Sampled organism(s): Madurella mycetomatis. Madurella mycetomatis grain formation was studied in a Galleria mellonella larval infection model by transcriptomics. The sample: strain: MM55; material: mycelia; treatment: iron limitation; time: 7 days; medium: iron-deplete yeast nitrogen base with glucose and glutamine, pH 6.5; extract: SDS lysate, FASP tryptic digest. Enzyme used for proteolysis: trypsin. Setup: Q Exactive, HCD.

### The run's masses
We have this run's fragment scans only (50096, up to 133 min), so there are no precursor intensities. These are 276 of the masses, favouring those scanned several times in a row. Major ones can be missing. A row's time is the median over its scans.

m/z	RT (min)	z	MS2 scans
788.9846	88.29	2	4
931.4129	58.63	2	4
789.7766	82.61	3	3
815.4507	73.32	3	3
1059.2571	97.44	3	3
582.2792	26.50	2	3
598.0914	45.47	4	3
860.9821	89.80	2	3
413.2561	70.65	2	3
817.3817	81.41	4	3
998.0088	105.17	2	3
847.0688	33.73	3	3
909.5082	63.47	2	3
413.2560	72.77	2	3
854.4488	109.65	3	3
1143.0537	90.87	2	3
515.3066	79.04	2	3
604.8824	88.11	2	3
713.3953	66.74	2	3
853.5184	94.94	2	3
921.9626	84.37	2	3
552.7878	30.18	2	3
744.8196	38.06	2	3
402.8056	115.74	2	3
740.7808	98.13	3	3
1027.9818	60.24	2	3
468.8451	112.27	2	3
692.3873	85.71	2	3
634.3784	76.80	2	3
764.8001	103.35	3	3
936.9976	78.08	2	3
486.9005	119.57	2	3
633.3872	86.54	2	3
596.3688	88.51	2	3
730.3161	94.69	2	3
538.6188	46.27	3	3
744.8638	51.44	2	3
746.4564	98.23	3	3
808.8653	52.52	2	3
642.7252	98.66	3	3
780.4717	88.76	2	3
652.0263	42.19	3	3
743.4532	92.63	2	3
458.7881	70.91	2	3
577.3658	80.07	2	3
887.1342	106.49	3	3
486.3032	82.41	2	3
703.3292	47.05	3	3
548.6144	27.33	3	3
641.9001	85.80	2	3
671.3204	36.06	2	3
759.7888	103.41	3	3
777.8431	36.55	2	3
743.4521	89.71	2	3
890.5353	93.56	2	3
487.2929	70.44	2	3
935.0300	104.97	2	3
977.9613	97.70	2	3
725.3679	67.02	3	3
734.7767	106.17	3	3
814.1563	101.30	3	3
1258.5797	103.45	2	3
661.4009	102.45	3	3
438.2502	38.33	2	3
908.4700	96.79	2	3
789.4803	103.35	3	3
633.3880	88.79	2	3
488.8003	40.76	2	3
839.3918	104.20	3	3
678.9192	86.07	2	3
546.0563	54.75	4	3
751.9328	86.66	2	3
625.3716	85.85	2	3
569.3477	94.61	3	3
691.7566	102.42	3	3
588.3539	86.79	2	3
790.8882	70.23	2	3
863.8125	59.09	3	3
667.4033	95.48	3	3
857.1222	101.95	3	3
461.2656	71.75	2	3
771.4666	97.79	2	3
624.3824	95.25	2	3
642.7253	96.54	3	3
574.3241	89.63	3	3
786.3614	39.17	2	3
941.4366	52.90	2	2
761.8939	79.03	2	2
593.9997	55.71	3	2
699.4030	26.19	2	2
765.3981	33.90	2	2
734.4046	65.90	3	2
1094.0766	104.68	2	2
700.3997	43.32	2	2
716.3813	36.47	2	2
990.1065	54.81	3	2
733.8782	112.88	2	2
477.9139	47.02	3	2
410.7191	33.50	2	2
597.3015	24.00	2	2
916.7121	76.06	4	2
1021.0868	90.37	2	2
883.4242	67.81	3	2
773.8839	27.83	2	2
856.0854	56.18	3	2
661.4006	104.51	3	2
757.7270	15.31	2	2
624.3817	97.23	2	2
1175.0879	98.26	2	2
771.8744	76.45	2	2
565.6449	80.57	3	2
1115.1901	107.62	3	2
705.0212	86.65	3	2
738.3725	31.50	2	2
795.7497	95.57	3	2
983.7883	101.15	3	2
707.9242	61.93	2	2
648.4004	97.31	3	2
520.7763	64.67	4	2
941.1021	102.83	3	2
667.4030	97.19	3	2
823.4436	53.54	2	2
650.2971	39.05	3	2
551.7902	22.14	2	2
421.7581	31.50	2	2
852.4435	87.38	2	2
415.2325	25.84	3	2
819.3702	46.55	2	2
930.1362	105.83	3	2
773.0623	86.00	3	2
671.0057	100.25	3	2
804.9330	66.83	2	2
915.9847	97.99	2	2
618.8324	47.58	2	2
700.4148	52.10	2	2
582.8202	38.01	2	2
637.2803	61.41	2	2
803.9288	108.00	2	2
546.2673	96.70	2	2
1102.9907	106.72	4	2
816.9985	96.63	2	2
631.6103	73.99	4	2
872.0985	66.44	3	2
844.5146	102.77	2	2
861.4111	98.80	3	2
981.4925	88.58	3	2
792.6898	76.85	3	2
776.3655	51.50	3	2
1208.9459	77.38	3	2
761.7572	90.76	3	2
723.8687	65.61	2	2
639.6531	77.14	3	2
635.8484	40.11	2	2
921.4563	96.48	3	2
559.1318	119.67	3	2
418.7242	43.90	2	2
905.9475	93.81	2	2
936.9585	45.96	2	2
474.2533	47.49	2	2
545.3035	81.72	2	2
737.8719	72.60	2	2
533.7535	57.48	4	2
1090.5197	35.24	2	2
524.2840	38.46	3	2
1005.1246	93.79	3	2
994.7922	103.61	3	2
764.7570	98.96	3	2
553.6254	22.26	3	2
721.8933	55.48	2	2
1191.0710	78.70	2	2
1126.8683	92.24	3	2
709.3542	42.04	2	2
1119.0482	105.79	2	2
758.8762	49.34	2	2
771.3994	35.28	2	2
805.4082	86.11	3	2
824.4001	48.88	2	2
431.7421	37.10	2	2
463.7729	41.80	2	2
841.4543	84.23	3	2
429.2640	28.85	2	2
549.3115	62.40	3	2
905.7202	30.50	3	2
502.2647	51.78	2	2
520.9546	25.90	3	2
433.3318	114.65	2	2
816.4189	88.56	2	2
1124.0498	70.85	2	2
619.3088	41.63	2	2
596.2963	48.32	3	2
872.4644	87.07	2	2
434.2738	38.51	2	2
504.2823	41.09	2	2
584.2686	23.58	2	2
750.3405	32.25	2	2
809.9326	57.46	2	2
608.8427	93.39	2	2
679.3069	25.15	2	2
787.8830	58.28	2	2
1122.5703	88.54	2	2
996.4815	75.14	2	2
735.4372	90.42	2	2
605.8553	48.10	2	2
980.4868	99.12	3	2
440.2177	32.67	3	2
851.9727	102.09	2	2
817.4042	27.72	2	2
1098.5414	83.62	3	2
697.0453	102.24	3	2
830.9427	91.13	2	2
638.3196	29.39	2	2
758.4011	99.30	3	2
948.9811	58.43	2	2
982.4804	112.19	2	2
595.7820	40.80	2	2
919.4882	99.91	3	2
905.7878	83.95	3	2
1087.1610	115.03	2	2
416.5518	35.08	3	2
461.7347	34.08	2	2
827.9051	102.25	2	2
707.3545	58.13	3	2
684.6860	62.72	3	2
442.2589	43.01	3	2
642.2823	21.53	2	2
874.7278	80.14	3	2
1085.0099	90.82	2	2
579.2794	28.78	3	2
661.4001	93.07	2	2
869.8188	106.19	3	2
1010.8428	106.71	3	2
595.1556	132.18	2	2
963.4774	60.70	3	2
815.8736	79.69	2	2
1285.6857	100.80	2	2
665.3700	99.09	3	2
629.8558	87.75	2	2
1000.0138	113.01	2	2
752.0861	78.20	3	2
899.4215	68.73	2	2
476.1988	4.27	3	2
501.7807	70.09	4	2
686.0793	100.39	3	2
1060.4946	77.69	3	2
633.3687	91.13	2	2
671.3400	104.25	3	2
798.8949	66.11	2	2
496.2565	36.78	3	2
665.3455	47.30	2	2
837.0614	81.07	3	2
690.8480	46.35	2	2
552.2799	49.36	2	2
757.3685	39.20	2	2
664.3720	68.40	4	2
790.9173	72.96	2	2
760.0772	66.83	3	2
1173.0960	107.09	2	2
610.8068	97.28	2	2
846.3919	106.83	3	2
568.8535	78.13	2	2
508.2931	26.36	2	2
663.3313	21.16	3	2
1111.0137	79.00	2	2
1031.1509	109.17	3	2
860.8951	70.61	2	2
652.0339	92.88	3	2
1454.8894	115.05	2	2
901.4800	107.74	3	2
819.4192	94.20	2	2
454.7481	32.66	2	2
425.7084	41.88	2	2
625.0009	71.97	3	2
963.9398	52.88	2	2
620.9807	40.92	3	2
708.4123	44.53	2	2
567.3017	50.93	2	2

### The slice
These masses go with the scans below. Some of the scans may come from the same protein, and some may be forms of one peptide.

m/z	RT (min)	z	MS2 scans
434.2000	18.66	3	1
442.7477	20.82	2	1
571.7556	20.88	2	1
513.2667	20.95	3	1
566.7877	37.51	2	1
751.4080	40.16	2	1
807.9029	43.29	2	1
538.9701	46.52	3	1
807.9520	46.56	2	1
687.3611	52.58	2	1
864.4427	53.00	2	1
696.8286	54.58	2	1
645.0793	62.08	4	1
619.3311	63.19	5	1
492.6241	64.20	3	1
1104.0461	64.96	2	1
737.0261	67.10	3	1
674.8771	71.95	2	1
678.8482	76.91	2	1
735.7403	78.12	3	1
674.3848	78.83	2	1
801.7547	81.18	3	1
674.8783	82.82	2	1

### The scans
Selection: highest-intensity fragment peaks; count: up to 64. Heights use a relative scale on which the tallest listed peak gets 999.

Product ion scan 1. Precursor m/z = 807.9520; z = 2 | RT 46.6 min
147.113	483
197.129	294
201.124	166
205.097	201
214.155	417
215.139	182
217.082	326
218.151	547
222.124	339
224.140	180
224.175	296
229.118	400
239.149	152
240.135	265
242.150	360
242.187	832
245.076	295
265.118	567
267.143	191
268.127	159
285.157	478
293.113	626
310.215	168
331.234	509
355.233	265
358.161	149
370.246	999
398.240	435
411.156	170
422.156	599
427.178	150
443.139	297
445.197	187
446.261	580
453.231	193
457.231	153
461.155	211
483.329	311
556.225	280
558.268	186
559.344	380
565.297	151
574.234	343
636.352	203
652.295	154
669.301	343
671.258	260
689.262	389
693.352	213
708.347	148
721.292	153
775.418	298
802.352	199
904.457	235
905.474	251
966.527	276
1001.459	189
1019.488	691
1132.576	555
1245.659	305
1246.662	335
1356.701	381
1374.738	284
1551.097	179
Peaks accounted for: y1 147.113; y2-NH3 201.124; y2 218.151; b2-H2O 224.175; b2 242.187; y3 331.234; internal QLI 355.233; internal IDE 358.161; b3 370.246; y4 446.261; internal DESE 461.155; b4 483.329; y5 559.344; y7 775.418; y8 904.457; y9 1019.488; y10 1132.576; y11 1245.659; y11 13C 1246.662; y12-NH3 1356.701
Proposed sequence: LKQLIDESELDLAK
Estimated probability: 0.99

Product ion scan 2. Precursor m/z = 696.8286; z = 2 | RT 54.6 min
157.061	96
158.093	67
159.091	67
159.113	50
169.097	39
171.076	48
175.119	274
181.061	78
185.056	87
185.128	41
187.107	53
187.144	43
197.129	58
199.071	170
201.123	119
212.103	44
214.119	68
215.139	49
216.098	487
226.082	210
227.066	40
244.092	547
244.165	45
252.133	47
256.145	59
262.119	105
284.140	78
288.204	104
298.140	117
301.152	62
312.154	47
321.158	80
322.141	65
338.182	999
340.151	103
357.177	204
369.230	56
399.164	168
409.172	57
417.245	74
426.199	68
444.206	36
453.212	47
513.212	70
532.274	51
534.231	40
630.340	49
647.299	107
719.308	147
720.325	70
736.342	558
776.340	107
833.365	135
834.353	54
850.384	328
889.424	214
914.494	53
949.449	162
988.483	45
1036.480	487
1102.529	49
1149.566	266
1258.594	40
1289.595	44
Peaks accounted for: y1-NH3 158.093; immonium W 159.091; internal SV-CO 159.113; internal SV-H2O 169.097; y1 175.119; internal SV 187.107; internal LS 201.123; internal NP 212.103; internal VN 214.119; a2 216.098; b2-H2O 226.082; b2-NH3 227.066; b2 244.092; internal PW-CO 256.145; internal PW 284.140; internal SVN 301.152; y2-NH3 321.158; y2 338.182; b3-NH3 340.151; b3 357.177; internal PWD 399.164; b4-H2O 426.199; b4 444.206; y3 453.212; internal NPWD 513.212; y5-NH3 719.308; y5 736.342; y6-NH3 833.365; y6 850.384; y7 949.449; y8 1036.480; y9 1149.566
Proposed sequence: NELSVNPWDYR
Estimated probability: 0.99

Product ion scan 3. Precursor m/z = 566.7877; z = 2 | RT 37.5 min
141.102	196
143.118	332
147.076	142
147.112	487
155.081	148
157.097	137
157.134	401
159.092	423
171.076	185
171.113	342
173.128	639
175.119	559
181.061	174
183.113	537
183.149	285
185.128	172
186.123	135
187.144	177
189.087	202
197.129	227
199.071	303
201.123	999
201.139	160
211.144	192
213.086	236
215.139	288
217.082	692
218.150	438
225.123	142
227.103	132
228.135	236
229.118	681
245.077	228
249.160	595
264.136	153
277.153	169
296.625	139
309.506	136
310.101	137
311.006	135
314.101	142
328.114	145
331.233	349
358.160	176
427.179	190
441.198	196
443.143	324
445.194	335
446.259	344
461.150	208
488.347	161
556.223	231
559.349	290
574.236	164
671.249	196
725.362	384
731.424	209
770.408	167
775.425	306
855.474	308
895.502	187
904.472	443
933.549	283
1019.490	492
Against scan 1, the neutral mass is about 482.33 Da lighter. The peaks in common include scan 1's y1, y2, y3, y4, y5, y7, y8 and y9.
Peaks accounted for: y1 147.112; a2 201.123; y2 218.150; b2 229.118; y3 331.233; b3 358.160; b4-H2O 427.179; b4 445.194; y4 446.259; internal DESE 461.150; b5-H2O 556.223; y5 559.349; b5 574.236; y7 775.425; y8 904.472; y9 1019.490
Proposed sequence: IDESELDLAK
Estimated probability: 0.99

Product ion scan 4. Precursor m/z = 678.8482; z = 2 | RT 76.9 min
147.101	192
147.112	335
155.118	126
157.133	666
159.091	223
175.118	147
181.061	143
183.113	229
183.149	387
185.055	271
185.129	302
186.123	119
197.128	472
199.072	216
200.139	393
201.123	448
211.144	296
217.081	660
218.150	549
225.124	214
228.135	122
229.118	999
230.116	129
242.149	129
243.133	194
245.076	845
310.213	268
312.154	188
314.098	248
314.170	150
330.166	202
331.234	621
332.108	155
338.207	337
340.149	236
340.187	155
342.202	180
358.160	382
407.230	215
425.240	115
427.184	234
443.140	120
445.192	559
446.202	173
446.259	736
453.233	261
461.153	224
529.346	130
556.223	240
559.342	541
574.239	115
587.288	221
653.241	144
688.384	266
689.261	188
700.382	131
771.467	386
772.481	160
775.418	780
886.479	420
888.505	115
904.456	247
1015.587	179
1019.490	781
Compared with scan 3, the neutral mass is about 224.12 Da heavier. Shared peaks include scan 3's y1, y2, y3, y4, y5, y7, y8 and y9. Shifted by that mass: scan 3's b2 to 453.233 (b4 here).
Peaks accounted for: y1 147.112; a2 197.128; y2-H2O 200.139; y2-NH3 201.123; y2 218.150; b2 225.124; a3 310.213; internal SEL-H2O 312.154; internal DES-H2O 314.098; internal SEL 330.166; y3 331.234; internal DES 332.108; b3 338.207; internal IDE-H2O 340.149; internal LID 342.202; internal IDE 358.160; a4 425.240; internal IDES 445.192; y4 446.259; b4 453.233; internal DESE 461.153; y5 559.342; y6 688.384; y7 775.418; y8 904.456; y9 1019.490
Proposed sequence: (pyro)-QLIDESELDLAK
Estimated probability: 0.99

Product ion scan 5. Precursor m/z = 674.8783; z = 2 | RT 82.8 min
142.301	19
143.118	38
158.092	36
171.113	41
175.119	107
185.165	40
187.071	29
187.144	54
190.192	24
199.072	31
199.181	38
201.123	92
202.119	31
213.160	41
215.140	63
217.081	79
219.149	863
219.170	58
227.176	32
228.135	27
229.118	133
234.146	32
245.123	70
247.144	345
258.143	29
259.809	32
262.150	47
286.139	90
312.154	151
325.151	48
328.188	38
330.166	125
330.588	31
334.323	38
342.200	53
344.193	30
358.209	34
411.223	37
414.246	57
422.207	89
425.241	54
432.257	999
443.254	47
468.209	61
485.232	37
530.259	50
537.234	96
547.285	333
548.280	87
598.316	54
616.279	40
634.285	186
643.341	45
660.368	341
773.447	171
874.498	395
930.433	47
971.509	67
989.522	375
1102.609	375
Peaks accounted for: internal GL-CO 143.118; y1-NH3 158.092; internal GL 171.113; y1 175.119; internal VI-CO 185.165; internal TL-CO 187.144; internal DT-H2O 199.072; internal LI-CO 199.181; internal LS 201.123; internal VI 213.160; internal TL 215.140; internal DT 217.081; a2 219.149; internal LI 227.176; internal ID 229.118; y2-NH3 245.123; b2 247.144; internal GLS 258.143; y2 262.150; internal IN(deam)G 286.139; internal IDT-H2O 312.154; internal VID 328.188; internal IDT 330.166; internal LIN(deam) 342.200; y3-NH3 358.209; y4-H2O 414.246; y4 432.257; y5-NH3 530.259; y5 547.285; y6-NH3 643.341; y6 660.368; y7 773.447; y8 874.498; y9-H2O 971.509; y9 989.522; y10 1102.609
Proposed sequence: FVIDTLIN(deam)GLSR
Estimated probability: 0.99

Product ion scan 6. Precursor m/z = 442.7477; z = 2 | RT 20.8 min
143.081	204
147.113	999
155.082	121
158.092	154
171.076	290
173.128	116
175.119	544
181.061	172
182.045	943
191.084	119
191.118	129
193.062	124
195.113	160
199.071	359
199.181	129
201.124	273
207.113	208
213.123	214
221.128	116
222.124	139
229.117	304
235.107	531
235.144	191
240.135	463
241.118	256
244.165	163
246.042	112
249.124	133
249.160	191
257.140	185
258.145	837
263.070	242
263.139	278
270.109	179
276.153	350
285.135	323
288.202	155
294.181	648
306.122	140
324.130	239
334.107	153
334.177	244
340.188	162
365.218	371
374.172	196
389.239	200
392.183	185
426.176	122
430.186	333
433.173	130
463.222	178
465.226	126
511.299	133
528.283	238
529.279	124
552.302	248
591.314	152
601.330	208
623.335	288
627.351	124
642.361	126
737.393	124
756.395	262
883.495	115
Peaks accounted for: y1 147.113; b2-H2O 240.135; b2-NH3 241.118; b2 258.145; y2 294.181; internal VYA 334.177; b3-NH3 340.188; y3 365.218; internal EVY-H2O 374.172; internal EVY 392.183; internal EVYA 463.222; y4 528.283; b5 591.314; y5 627.351; y6 756.395
Proposed sequence: KEVYAFK
Estimated probability: 0.99

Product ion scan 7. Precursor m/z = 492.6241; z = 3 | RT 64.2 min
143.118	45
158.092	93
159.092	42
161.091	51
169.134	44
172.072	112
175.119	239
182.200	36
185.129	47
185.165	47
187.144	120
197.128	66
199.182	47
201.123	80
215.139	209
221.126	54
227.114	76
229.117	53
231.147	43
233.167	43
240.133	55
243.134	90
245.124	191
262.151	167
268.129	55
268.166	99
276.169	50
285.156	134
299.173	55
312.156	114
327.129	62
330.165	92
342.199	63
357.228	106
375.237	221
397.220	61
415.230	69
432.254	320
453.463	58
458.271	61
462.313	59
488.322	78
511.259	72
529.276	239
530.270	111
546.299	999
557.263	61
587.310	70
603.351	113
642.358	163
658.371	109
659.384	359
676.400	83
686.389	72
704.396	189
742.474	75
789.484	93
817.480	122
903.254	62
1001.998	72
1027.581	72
Relative to scan 5, the neutral mass is about 127.11 Da heavier. Recurring here: that scan's y1, y2 and y4.
Peaks accounted for: y1-NH3 158.092; internal NG 172.072; y1 175.119; internal TL-CO 187.144; internal TL-H2O 197.128; internal LS 201.123; internal TL 215.139; internal ID 229.117; y2-NH3 245.124; y2 262.151; b2 276.169; internal ING 285.156; internal IDT-H2O 312.156; internal IDT 330.165; b3-H2O 357.228; b3 375.237; y4-NH3 415.230; y4 432.254; b4 488.322; y5-NH3 529.276; y5 546.299; b5 603.351; y6-NH3 642.358; y6 659.384; a6 676.400; b6-H2O 686.389; b6 704.396; a7 789.484; b7 817.480; b9-NH3 1027.581
Proposed sequence: KFVIDTLINGLSR
Estimated probability: 0.99

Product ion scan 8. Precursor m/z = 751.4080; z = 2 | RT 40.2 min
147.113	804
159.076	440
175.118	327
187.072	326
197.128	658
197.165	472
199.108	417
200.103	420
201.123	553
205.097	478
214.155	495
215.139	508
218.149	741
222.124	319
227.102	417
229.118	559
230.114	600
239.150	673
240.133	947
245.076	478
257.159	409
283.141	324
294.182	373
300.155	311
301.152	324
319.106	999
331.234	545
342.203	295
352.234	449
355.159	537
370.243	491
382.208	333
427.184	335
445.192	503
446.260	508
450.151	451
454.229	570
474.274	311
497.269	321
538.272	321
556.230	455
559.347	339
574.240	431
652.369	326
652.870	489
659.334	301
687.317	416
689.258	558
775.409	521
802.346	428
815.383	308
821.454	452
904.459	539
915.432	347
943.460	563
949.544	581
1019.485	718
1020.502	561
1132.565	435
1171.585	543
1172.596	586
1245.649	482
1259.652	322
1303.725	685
Compared with scan 1, the neutral mass is about 113.09 Da lighter. Shared peaks include that scan's y3, y4, y5, y7, y8, y9, y10 and y11. Moved by the same mass: that scan's b3 to 257.159 (b2 here), b4 to 370.243 (b3 here).
Peaks accounted for: y1 147.113; y2-NH3 201.123; y2 218.149; b2-H2O 239.150; b2-NH3 240.133; b2 257.159; internal DLA 300.155; y3 331.234; internal LID 342.203; b3-H2O 352.234; b3 370.243; internal IDES 445.192; y4 446.260; y5 559.347; y7 775.409; y8 904.459; b8 943.460; y9 1019.485; y10 1132.565; b10 1171.585; b10 13C 1172.596; y11 1245.649
Proposed sequence: KQLIDESELDLAK
Estimated probability: 0.99

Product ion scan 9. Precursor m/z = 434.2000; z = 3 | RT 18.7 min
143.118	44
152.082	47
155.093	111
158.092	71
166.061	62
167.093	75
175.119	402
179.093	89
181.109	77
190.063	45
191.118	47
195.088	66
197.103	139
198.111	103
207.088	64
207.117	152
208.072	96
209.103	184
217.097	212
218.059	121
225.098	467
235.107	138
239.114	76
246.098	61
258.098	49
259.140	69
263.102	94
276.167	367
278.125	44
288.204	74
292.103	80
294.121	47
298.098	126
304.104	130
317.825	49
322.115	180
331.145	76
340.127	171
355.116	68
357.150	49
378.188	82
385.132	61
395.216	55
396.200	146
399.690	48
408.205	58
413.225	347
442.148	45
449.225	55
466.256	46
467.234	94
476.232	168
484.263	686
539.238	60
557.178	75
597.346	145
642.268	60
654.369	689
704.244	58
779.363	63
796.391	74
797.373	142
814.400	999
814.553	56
Peaks accounted for: y1-NH3 158.092; y1 175.119; internal AH-CO 181.109; internal C(cam)G-CO 190.063; internal SH-CO 197.103; y3-H2O^2+ 198.111; internal SH-H2O 207.088; y3^2+ 207.117; internal AH 209.103; internal C(cam)G 218.059; internal SH 225.098; a2 235.107; internal HT 239.114; y2-NH3 259.140; b2 263.102; y2 276.167; internal HC(cam) 298.098; y8^3+ 317.825; internal DSH-H2O 322.115; internal C(cam)GI 331.145; internal DSH 340.127; internal HC(cam)G 355.116; internal SHC(cam) 385.132; y3-H2O 395.216; y3-NH3 396.200; y3 413.225; internal SHC(cam)G 442.148; y4-H2O 466.256; y4-NH3 467.234; y8^2+ 476.232; y4 484.263; y5 597.346; y6 654.369; b6 704.244; y7-H2O 796.391; y7-NH3 797.373; y7 814.400
Proposed sequence: FDSHC(cam)GIAHTR
Estimated probability: 0.99

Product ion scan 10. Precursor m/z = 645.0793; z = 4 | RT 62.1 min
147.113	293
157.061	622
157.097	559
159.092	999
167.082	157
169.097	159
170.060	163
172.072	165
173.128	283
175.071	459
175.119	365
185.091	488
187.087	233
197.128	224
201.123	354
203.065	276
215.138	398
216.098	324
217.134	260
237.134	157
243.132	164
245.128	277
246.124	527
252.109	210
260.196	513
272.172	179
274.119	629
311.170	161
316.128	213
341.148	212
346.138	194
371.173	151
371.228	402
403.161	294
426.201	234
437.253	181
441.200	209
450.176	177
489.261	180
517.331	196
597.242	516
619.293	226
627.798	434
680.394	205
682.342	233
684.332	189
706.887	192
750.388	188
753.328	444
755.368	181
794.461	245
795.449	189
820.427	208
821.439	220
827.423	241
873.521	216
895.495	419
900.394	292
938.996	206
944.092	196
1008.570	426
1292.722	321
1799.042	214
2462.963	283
Peaks accounted for: y1 147.113; immonium W 159.092; a2 175.071; b2 203.065; y2 260.196; internal PSW 371.173; y3-H2O 371.228; internal SWE 403.161; internal SIVH 437.253; y4 517.331; y5 680.394; y12-NH3^2+ 706.887; y7 895.495; y8 1008.570; y11 1292.722
Proposed sequence: SDPSWEFSIVHNGIITNYKELK
Estimated probability: 0.90

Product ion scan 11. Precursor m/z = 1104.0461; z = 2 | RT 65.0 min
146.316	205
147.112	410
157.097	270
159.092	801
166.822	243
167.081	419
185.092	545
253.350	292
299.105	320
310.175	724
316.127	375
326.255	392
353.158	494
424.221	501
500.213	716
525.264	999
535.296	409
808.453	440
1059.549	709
Peaks accounted for: y1 147.112; internal PS-CO 157.097; immonium W 159.092; internal PS-H2O 167.081; internal PS 185.092; y2 310.175; internal WE 316.127; y3 424.221; internal PSWE 500.213; y4 525.264; y7 808.453; y9 1059.549
Proposed sequence: SDPSWEFSIVHNGIITNYK
Estimated probability: 0.90

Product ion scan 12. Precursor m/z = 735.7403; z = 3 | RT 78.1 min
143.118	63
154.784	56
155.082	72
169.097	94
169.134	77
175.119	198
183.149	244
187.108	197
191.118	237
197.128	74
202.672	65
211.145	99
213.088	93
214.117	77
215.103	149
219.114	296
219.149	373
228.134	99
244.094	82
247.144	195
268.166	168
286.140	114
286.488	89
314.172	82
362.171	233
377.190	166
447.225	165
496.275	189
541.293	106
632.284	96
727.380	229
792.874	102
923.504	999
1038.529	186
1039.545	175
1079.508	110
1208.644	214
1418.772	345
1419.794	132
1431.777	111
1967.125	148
Peaks accounted for: internal VS-H2O 169.097; internal PV-CO 169.134; y1 175.119; internal LP-CO 183.149; internal VS 187.108; internal PV 197.128; internal LP 211.145; internal DP 213.088; internal VN 214.117; internal VD 215.103; a2 219.149; internal NL 228.134; b2 247.144; internal PIG 268.166; internal GID 286.140; internal VDV 314.172; b3 362.171; internal PIGID 496.275; y6 727.380; y8 923.504; y9 1038.529; y11 1208.644; y13 1418.772
Proposed sequence: FVDVVNLPIGIDPVSLSQHR
Estimated probability: 0.90

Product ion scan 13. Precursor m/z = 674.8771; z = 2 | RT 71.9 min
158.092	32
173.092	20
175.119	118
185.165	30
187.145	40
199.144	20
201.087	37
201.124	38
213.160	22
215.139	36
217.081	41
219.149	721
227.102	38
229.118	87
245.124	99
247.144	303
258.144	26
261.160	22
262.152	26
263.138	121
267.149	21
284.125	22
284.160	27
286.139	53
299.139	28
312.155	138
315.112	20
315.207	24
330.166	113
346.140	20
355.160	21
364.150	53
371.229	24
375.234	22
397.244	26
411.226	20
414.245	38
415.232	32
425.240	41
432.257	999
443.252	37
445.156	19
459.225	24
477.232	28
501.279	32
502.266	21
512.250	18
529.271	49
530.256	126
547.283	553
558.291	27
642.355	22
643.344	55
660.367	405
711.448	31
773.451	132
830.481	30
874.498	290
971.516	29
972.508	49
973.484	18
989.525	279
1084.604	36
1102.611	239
Same precursor as scan 5, but 11 min earlier. The peaks in common include scan 5's y2, y4, y5, y6, y7, y8, y9 and y10.
Peaks accounted for: y1-NH3 158.092; y1 175.119; internal VI-CO 185.165; internal TL-CO 187.145; internal LS 201.124; internal VI 213.160; internal TL 215.139; internal DT 217.081; a2 219.149; internal ID 229.118; y2-NH3 245.124; b2 247.144; internal GLS 258.144; y2 262.152; internal IN(deam)G 286.139; internal IDT-H2O 312.155; internal IDT 330.166; y3 375.234; y4-H2O 414.245; y4-NH3 415.232; y4 432.257; internal IDTL 443.252; y5-H2O 529.271; y5-NH3 530.256; y5 547.283; b5-H2O 558.291; y6-H2O 642.355; y6-NH3 643.344; y6 660.367; y7 773.451; y8 874.498; y9-H2O 971.516; y9-NH3 972.508; y9 989.525; y10-H2O 1084.604; y10 1102.611
Proposed sequence: FVIDTLIN(deam)GLSR
Estimated probability: 0.99

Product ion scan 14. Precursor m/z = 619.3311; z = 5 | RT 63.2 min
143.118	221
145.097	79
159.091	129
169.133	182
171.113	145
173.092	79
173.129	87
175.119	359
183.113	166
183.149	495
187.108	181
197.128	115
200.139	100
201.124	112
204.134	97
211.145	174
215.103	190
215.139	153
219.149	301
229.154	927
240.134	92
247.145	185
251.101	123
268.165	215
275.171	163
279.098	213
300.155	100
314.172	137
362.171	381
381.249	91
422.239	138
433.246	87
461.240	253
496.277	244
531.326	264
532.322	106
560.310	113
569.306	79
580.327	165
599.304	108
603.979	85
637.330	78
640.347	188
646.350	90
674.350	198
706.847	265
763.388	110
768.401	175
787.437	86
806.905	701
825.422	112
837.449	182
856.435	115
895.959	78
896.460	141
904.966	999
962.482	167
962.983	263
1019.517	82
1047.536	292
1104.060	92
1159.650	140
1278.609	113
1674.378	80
Peaks accounted for: internal IG-CO 143.118; internal PV-CO 169.133; internal IG 171.113; internal SL-CO 173.129; y1 175.119; internal SL-H2O 183.113; internal LP-CO 183.149; internal VS 187.108; internal PV 197.128; internal SL 201.124; internal LP 211.145; internal VD 215.103; a2 219.149; b2 247.145; internal PIG 268.165; internal VDV 314.172; b3 362.171; internal LPIG 381.249; a4 433.246; b4 461.240; internal PIGID 496.277; y4 531.326; b5 560.310; y9^2+ 599.304; y5 646.350; b6 674.350; y11^2+ 706.847; y12^2+ 763.388; b7 787.437; y13^2+ 806.905; y14^2+ 856.435; y15-H2O^2+ 895.959; y15-NH3^2+ 896.460; y15^2+ 904.966; y16^2+ 962.482; y16^2+ 13C 962.983; y18^2+ 1047.536
Proposed sequence: FVDVVNLPIGIDPVSLSQHREEDEVKR selected as M+2
Estimated probability: 0.99

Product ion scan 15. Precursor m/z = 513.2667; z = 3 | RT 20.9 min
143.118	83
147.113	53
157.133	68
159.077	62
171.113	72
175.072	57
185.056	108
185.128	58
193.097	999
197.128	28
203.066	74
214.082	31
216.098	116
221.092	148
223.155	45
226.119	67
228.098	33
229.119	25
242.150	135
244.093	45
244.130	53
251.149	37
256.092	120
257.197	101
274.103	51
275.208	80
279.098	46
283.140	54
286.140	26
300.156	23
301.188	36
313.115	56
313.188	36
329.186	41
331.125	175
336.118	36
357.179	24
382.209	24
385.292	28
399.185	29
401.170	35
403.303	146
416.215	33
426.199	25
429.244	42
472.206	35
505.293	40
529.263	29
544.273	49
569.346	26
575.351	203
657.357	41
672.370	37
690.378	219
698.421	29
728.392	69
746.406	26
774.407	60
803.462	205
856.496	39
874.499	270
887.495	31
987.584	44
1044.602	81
Peaks accounted for: internal GL-CO 143.118; y1 147.113; internal LA-CO 157.133; internal SA 159.077; internal GL 171.113; internal DS-CO 175.072; internal DS-H2O 185.056; internal LA 185.128; a2 193.097; internal DS 203.066; internal SAG 216.098; b2 221.092; internal ID 229.119; internal AGL 242.150; internal DK 244.130; internal DSA-H2O 256.092; y2-H2O 257.197; internal DSA 274.103; y2 275.208; internal YD 279.098; internal IDG 286.140; internal AID 300.156; internal AGLA 313.188; internal DSAG 331.125; b3 336.118; internal AIDG 357.179; y3-H2O 385.292; internal IDGD 401.170; y3 403.303; y8-NH3^2+ 429.244; y5 575.351; y6-H2O 672.370; y6 690.378; y7 803.462; y8-H2O 856.496; y8 874.499; y9 987.584; y10 1044.602
Proposed sequence: GYDSAGLAIDGDKKK
Estimated probability: 0.99

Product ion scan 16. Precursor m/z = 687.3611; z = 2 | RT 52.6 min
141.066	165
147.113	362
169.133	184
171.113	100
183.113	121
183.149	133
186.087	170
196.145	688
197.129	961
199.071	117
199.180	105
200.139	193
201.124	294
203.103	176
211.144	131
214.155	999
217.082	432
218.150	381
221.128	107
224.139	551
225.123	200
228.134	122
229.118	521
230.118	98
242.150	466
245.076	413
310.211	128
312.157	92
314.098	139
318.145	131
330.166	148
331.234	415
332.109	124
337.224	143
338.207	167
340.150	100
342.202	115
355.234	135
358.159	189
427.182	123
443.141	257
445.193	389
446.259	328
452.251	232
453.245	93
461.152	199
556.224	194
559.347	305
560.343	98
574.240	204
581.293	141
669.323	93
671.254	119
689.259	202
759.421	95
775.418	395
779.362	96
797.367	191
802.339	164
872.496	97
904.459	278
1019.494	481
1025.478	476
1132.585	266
Against scan 4, the neutral mass is about 17.03 Da heavier. Shared peaks include scan 4's y1, y2, y3, y4, y5, y7, y8 and y9. Moved by the same mass: that scan's b2 to 242.150, b3 to 355.234.
Peaks accounted for: y1 147.113; internal ES-H2O 199.071; y2-H2O 200.139; y2-NH3 201.124; a2 214.155; internal ES 217.082; y2 218.150; b2-H2O 224.139; b2-NH3 225.123; internal ID 229.118; b2 242.150; internal DE 245.076; internal SEL-H2O 312.157; internal DES-H2O 314.098; internal SEL 330.166; y3 331.234; internal DES 332.109; b3-H2O 337.224; b3-NH3 338.207; internal IDE-H2O 340.150; internal LID 342.202; b3 355.234; internal IDE 358.159; internal IDES 445.193; y4 446.259; b4-H2O 452.251; internal DESE 461.152; y5 559.347; b5-H2O 581.293; y7 775.418; b7-H2O 797.367; y8 904.459; y9 1019.494; b9-H2O 1025.478
Proposed sequence: QLIDESELDLAK
Estimated probability: 0.99

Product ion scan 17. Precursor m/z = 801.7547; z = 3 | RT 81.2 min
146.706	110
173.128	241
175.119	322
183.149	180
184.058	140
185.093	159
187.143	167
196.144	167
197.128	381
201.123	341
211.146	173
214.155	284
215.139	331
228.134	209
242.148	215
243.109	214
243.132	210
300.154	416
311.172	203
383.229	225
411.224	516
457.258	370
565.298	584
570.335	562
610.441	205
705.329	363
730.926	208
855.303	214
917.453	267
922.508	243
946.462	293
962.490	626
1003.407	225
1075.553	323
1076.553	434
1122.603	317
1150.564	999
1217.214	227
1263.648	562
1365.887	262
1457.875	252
Peaks accounted for: y1 175.119; a2 214.155; b2 242.148; internal GAN 243.109; internal LEG 300.154; y5 705.329; y7 946.462; b11-H2O 1122.603; y9 1150.564; y10 1263.648
Proposed sequence: QLLEGMLGANLIGFQIHEYTR
Estimated probability: 0.90

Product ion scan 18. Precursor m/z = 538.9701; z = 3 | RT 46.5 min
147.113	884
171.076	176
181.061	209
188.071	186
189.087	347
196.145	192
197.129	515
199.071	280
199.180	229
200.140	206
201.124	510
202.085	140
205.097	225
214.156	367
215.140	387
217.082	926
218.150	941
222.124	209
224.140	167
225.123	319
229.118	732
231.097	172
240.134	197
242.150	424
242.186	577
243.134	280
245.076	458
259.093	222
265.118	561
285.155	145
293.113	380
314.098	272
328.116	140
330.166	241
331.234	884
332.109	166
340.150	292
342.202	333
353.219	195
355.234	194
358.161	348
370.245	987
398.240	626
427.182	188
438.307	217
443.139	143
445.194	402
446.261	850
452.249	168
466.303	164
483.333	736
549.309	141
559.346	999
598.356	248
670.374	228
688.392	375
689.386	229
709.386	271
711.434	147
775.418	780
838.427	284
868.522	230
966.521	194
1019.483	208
The same neutral mass as scan 1, at another charge and at about the same time. Shared peaks include that scan's b4, y1, y2, y3, y4, y5, y7 and y9.
Peaks accounted for: y1 147.113; internal ES-CO 189.087; internal ES-H2O 199.071; y2-H2O 200.140; y2-NH3 201.124; internal QL-CO 214.156; internal EL-CO 215.140; internal ES 217.082; y2 218.150; internal EL-H2O 225.123; internal ID 229.118; internal QL 242.150; b2 242.186; internal EL 243.134; internal DE 245.076; internal DES-H2O 314.098; internal SEL 330.166; y3 331.234; internal DES 332.109; internal IDE-H2O 340.150; internal LID 342.202; b3-NH3 353.219; internal QLI 355.234; internal IDE 358.161; b3 370.245; internal IDES 445.194; y4 446.261; b4-NH3 466.303; b4 483.333; y5 559.346; y6-H2O 670.374; y6 688.392; b6 711.434; y7 775.418; y9 1019.483
Proposed sequence: LKQLIDESELDLAK
Estimated probability: 0.99

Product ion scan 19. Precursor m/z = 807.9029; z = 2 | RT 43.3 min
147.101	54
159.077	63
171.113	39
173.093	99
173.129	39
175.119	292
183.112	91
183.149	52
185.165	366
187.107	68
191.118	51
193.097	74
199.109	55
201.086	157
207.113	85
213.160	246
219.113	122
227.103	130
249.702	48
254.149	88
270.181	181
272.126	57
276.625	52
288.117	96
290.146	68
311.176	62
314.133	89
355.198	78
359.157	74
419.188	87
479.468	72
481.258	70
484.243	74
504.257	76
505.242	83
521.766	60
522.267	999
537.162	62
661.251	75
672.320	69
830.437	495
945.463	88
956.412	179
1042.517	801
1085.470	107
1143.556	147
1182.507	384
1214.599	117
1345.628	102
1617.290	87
Peaks accounted for: a2 173.129; y1 175.119; b2-H2O 183.112; b3-H2O 254.149; internal AEA 272.126; internal SAE 288.117; y2 290.146; internal TPD 314.133; internal SAEA 359.157; y3 419.188; y9^2+ 521.766; y12^2+ 672.320; y7 830.437; y8 945.463; y9 1042.517; y10 1143.556; y11 1214.599
Proposed sequence: LSAEATPDGLQLEDR
Estimated probability: 0.99

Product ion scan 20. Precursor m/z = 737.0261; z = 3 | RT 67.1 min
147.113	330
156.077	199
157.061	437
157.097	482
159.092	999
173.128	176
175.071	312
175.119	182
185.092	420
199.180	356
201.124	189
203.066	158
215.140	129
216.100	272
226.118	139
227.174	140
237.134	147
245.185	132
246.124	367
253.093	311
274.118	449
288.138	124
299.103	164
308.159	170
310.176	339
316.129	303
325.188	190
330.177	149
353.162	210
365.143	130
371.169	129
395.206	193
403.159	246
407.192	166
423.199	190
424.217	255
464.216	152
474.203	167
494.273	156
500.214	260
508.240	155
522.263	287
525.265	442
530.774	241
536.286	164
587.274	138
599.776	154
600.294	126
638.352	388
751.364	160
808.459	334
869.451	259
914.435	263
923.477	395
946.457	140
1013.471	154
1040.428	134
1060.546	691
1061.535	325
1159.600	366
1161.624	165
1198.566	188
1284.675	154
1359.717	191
Peaks accounted for: y1 147.113; immonium W 159.092; a2 175.071; b2 203.066; y2 310.176; internal PSW-H2O 353.162; internal PSW 371.169; internal SWE 403.159; y3-NH3 407.192; internal HN(deam)GI 423.199; y3 424.217; internal PSWE 500.214; y4-NH3 508.240; y9-NH3^2+ 522.263; y4 525.265; y9^2+ 530.774; y5 638.352; y7 808.459; y8 923.477; y16-NH3^2+ 946.457; y9 1060.546; y10 1159.600; y12 1359.717
Proposed sequence: SDPSWEFSIVHN(deam)GIITNYK selected as M+1
Estimated probability: 0.90

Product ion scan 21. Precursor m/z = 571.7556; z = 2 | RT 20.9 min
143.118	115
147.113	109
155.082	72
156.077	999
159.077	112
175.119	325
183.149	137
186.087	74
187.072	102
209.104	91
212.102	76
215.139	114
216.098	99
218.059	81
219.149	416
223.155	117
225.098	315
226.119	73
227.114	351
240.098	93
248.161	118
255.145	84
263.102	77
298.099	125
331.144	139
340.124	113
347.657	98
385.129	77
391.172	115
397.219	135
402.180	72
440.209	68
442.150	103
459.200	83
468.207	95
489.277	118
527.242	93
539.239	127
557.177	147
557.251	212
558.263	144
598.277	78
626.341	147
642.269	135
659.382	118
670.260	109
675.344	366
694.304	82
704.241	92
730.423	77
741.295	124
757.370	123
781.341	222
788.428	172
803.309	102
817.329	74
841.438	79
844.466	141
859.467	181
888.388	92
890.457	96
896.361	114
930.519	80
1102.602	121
Peaks accounted for: y1 156.077; y2-H2O 209.104; a2 219.149; y2 227.114; internal C(cam)GI 331.144; internal DSH 340.124; y6^2+ 347.657; internal SHC(cam) 385.129; y7^2+ 391.172; y4 397.219; internal C(cam)GIA 402.180; internal SHC(cam)G 442.150; y5 557.251; y6 694.304; y7 781.341; b7 803.309; y8 896.361
Proposed sequence: VFDSHC(cam)GIAH
Estimated probability: 0.99

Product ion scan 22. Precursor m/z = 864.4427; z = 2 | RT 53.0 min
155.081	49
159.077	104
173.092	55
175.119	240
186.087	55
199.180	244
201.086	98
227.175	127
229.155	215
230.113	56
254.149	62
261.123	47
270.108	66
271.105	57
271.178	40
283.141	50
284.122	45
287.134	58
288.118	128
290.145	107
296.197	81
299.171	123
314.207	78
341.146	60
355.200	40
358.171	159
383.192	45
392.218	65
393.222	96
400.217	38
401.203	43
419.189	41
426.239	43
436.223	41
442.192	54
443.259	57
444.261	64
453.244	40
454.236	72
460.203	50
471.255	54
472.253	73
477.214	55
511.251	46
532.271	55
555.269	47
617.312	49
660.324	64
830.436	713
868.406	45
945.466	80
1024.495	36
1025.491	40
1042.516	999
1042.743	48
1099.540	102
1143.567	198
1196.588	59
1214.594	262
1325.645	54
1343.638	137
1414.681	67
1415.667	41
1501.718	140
Against scan 19, this peptide measures about 113.08 Da heavier. Shared peaks include that scan's y1, y2, y3, y7, y8, y9, y10 and y11.
Peaks accounted for: internal AT-H2O 155.081; internal SA 159.077; internal AT 173.092; y1 175.119; a2 199.180; internal AE 201.086; b2 227.175; internal PDG 270.108; internal SAE 288.118; y2 290.145; b3-H2O 296.197; internal GLQ 299.171; b3 314.207; internal PDGL 383.192; internal LSAE 401.203; y3 419.189; internal PDGLQ 511.251; y4 532.271; y5 660.324; y7 830.436; y8 945.466; y9-NH3 1025.491; y9 1042.516; y10 1143.567; y11-H2O 1196.588; y11 1214.594; y12-H2O 1325.645; y12 1343.638; y13 1414.681; y14 1501.718
Proposed sequence: LLSAEATPDGLQLEDR
Estimated probability: 0.99

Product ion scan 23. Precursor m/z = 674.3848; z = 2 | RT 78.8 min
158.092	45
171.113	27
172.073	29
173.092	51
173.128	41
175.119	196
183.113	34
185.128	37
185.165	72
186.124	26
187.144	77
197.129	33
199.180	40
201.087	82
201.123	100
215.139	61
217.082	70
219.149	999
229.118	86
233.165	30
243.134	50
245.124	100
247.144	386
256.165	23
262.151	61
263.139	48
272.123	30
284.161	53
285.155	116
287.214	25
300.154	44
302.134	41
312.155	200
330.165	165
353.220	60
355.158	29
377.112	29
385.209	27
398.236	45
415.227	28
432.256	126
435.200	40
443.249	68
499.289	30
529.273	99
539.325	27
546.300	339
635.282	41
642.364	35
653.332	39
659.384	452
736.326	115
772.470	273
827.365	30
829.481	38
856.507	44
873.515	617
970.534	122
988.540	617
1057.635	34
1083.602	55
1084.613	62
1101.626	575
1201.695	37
Against scan 13, the neutral mass is about 0.98 Da lighter. The peaks in common include that scan's b2, y1, y2 and y4. Moved by the same mass: that scan's y5 to 546.300, y6 to 659.384, y7 to 772.470, y8 to 873.515, y9 to 988.540.
Peaks accounted for: y1-NH3 158.092; internal GL 171.113; internal NG 172.073; internal LS-CO 173.128; y1 175.119; internal LS-H2O 183.113; internal TL-CO 187.144; internal TL-H2O 197.129; internal LS 201.123; internal TL 215.139; internal DT 217.082; a2 219.149; internal ID 229.118; y2-NH3 245.124; b2 247.144; y2 262.151; internal ING 285.155; internal IDT-H2O 312.155; internal IDT 330.165; y4-NH3 415.227; y4 432.256; internal IDTL 443.249; y5-NH3 529.273; y5 546.300; y6 659.384; y7 772.470; y8 873.515; y9-H2O 970.534; y9 988.540; y10 1101.626
Proposed sequence: FVIDTLINGLSR
Estimated probability: 0.99
Likely interfering peptide: AALTSIEEAEASLTAEMER, charge 3, m/z 674.66; its peaks: b3 256.165; y3 435.200; y5 635.282; y6 736.326

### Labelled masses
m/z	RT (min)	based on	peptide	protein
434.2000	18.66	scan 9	FDSHC(cam)GIAHTR	glutamine--fructose-6-phosphate transaminase (isomerizing) (A0A175VXW8)
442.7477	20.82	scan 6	KEVYAFK	glutamine--fructose-6-phosphate transaminase (isomerizing) (A0A175VXW8)
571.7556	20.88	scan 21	VFDSHC(cam)GIAH	glutamine--fructose-6-phosphate transaminase (isomerizing) (A0A175VXW8)
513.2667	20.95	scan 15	GYDSAGLAIDGDKKK	glutamine--fructose-6-phosphate transaminase (isomerizing) (A0A175VXW8)
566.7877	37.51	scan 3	IDESELDLAK	glutamine--fructose-6-phosphate transaminase (isomerizing) (A0A175VXW8)
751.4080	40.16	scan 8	KQLIDESELDLAK	glutamine--fructose-6-phosphate transaminase (isomerizing) (A0A175VXW8)
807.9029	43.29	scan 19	LSAEATPDGLQLEDR	Trehalose synthase complex regulatory subunit TSL1 (A0A175WF68)
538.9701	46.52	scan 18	LKQLIDESELDLAK	glutamine--fructose-6-phosphate transaminase (isomerizing) (A0A175VXW8)
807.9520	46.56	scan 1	LKQLIDESELDLAK	glutamine--fructose-6-phosphate transaminase (isomerizing) (A0A175VXW8)
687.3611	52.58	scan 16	QLIDESELDLAK	glutamine--fructose-6-phosphate transaminase (isomerizing) (A0A175VXW8)
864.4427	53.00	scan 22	LLSAEATPDGLQLEDR	Trehalose synthase complex regulatory subunit TSL1 (A0A175WF68)
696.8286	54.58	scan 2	NELSVNPWDYR	Trehalose synthase complex regulatory subunit TSL1 (A0A175WF68)
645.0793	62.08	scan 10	SDPSWEFSIVHNGIITNYKELK	glutamine--fructose-6-phosphate transaminase (isomerizing) (A0A175VXW8)
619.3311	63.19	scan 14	FVDVVNLPIGIDPVSLSQHREEDEVKR selected as M+2	Trehalose synthase complex regulatory subunit TSL1 (A0A175WF68)
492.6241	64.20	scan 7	KFVIDTLINGLSR	glutamine--fructose-6-phosphate transaminase (isomerizing) (A0A175VXW8)
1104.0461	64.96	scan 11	SDPSWEFSIVHNGIITNYK	glutamine--fructose-6-phosphate transaminase (isomerizing) (A0A175VXW8)
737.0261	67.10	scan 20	SDPSWEFSIVHN(deam)GIITNYK selected as M+1	glutamine--fructose-6-phosphate transaminase (isomerizing) (A0A175VXW8)
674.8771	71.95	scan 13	FVIDTLIN(deam)GLSR	glutamine--fructose-6-phosphate transaminase (isomerizing) (A0A175VXW8)
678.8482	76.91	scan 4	(pyro)-QLIDESELDLAK	glutamine--fructose-6-phosphate transaminase (isomerizing) (A0A175VXW8)
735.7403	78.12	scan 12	FVDVVNLPIGIDPVSLSQHR	Trehalose synthase complex regulatory subunit TSL1 (A0A175WF68)
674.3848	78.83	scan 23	FVIDTLINGLSR	glutamine--fructose-6-phosphate transaminase (isomerizing) (A0A175VXW8)
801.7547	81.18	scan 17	QLLEGMLGANLIGFQIHEYTR	Trehalose synthase complex regulatory subunit TSL1 (A0A175WF68)
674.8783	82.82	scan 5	FVIDTLIN(deam)GLSR	glutamine--fructose-6-phosphate transaminase (isomerizing) (A0A175VXW8)

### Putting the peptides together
- Scans 1, 3, 4, 5, 6, 7, 8, 9, 10, 11, 13, 15, 16, 18, 20, 21 and 23: 12 peptides of glutamine--fructose-6-phosphate transaminase (isomerizing) (MMYC01_206303, A0A175VXW8). These scans cover residues 17-29, 34-54, 62-87 and 104-125 of its 702 residues.
- Scans 2, 12, 14, 17, 19 and 22: 6 peptides of Trehalose synthase complex regulatory subunit TSL1 (MMYC01_201713, A0A175WF68). These scans cover residues 334-354, 363-405 and 560-570 of its 588 residues.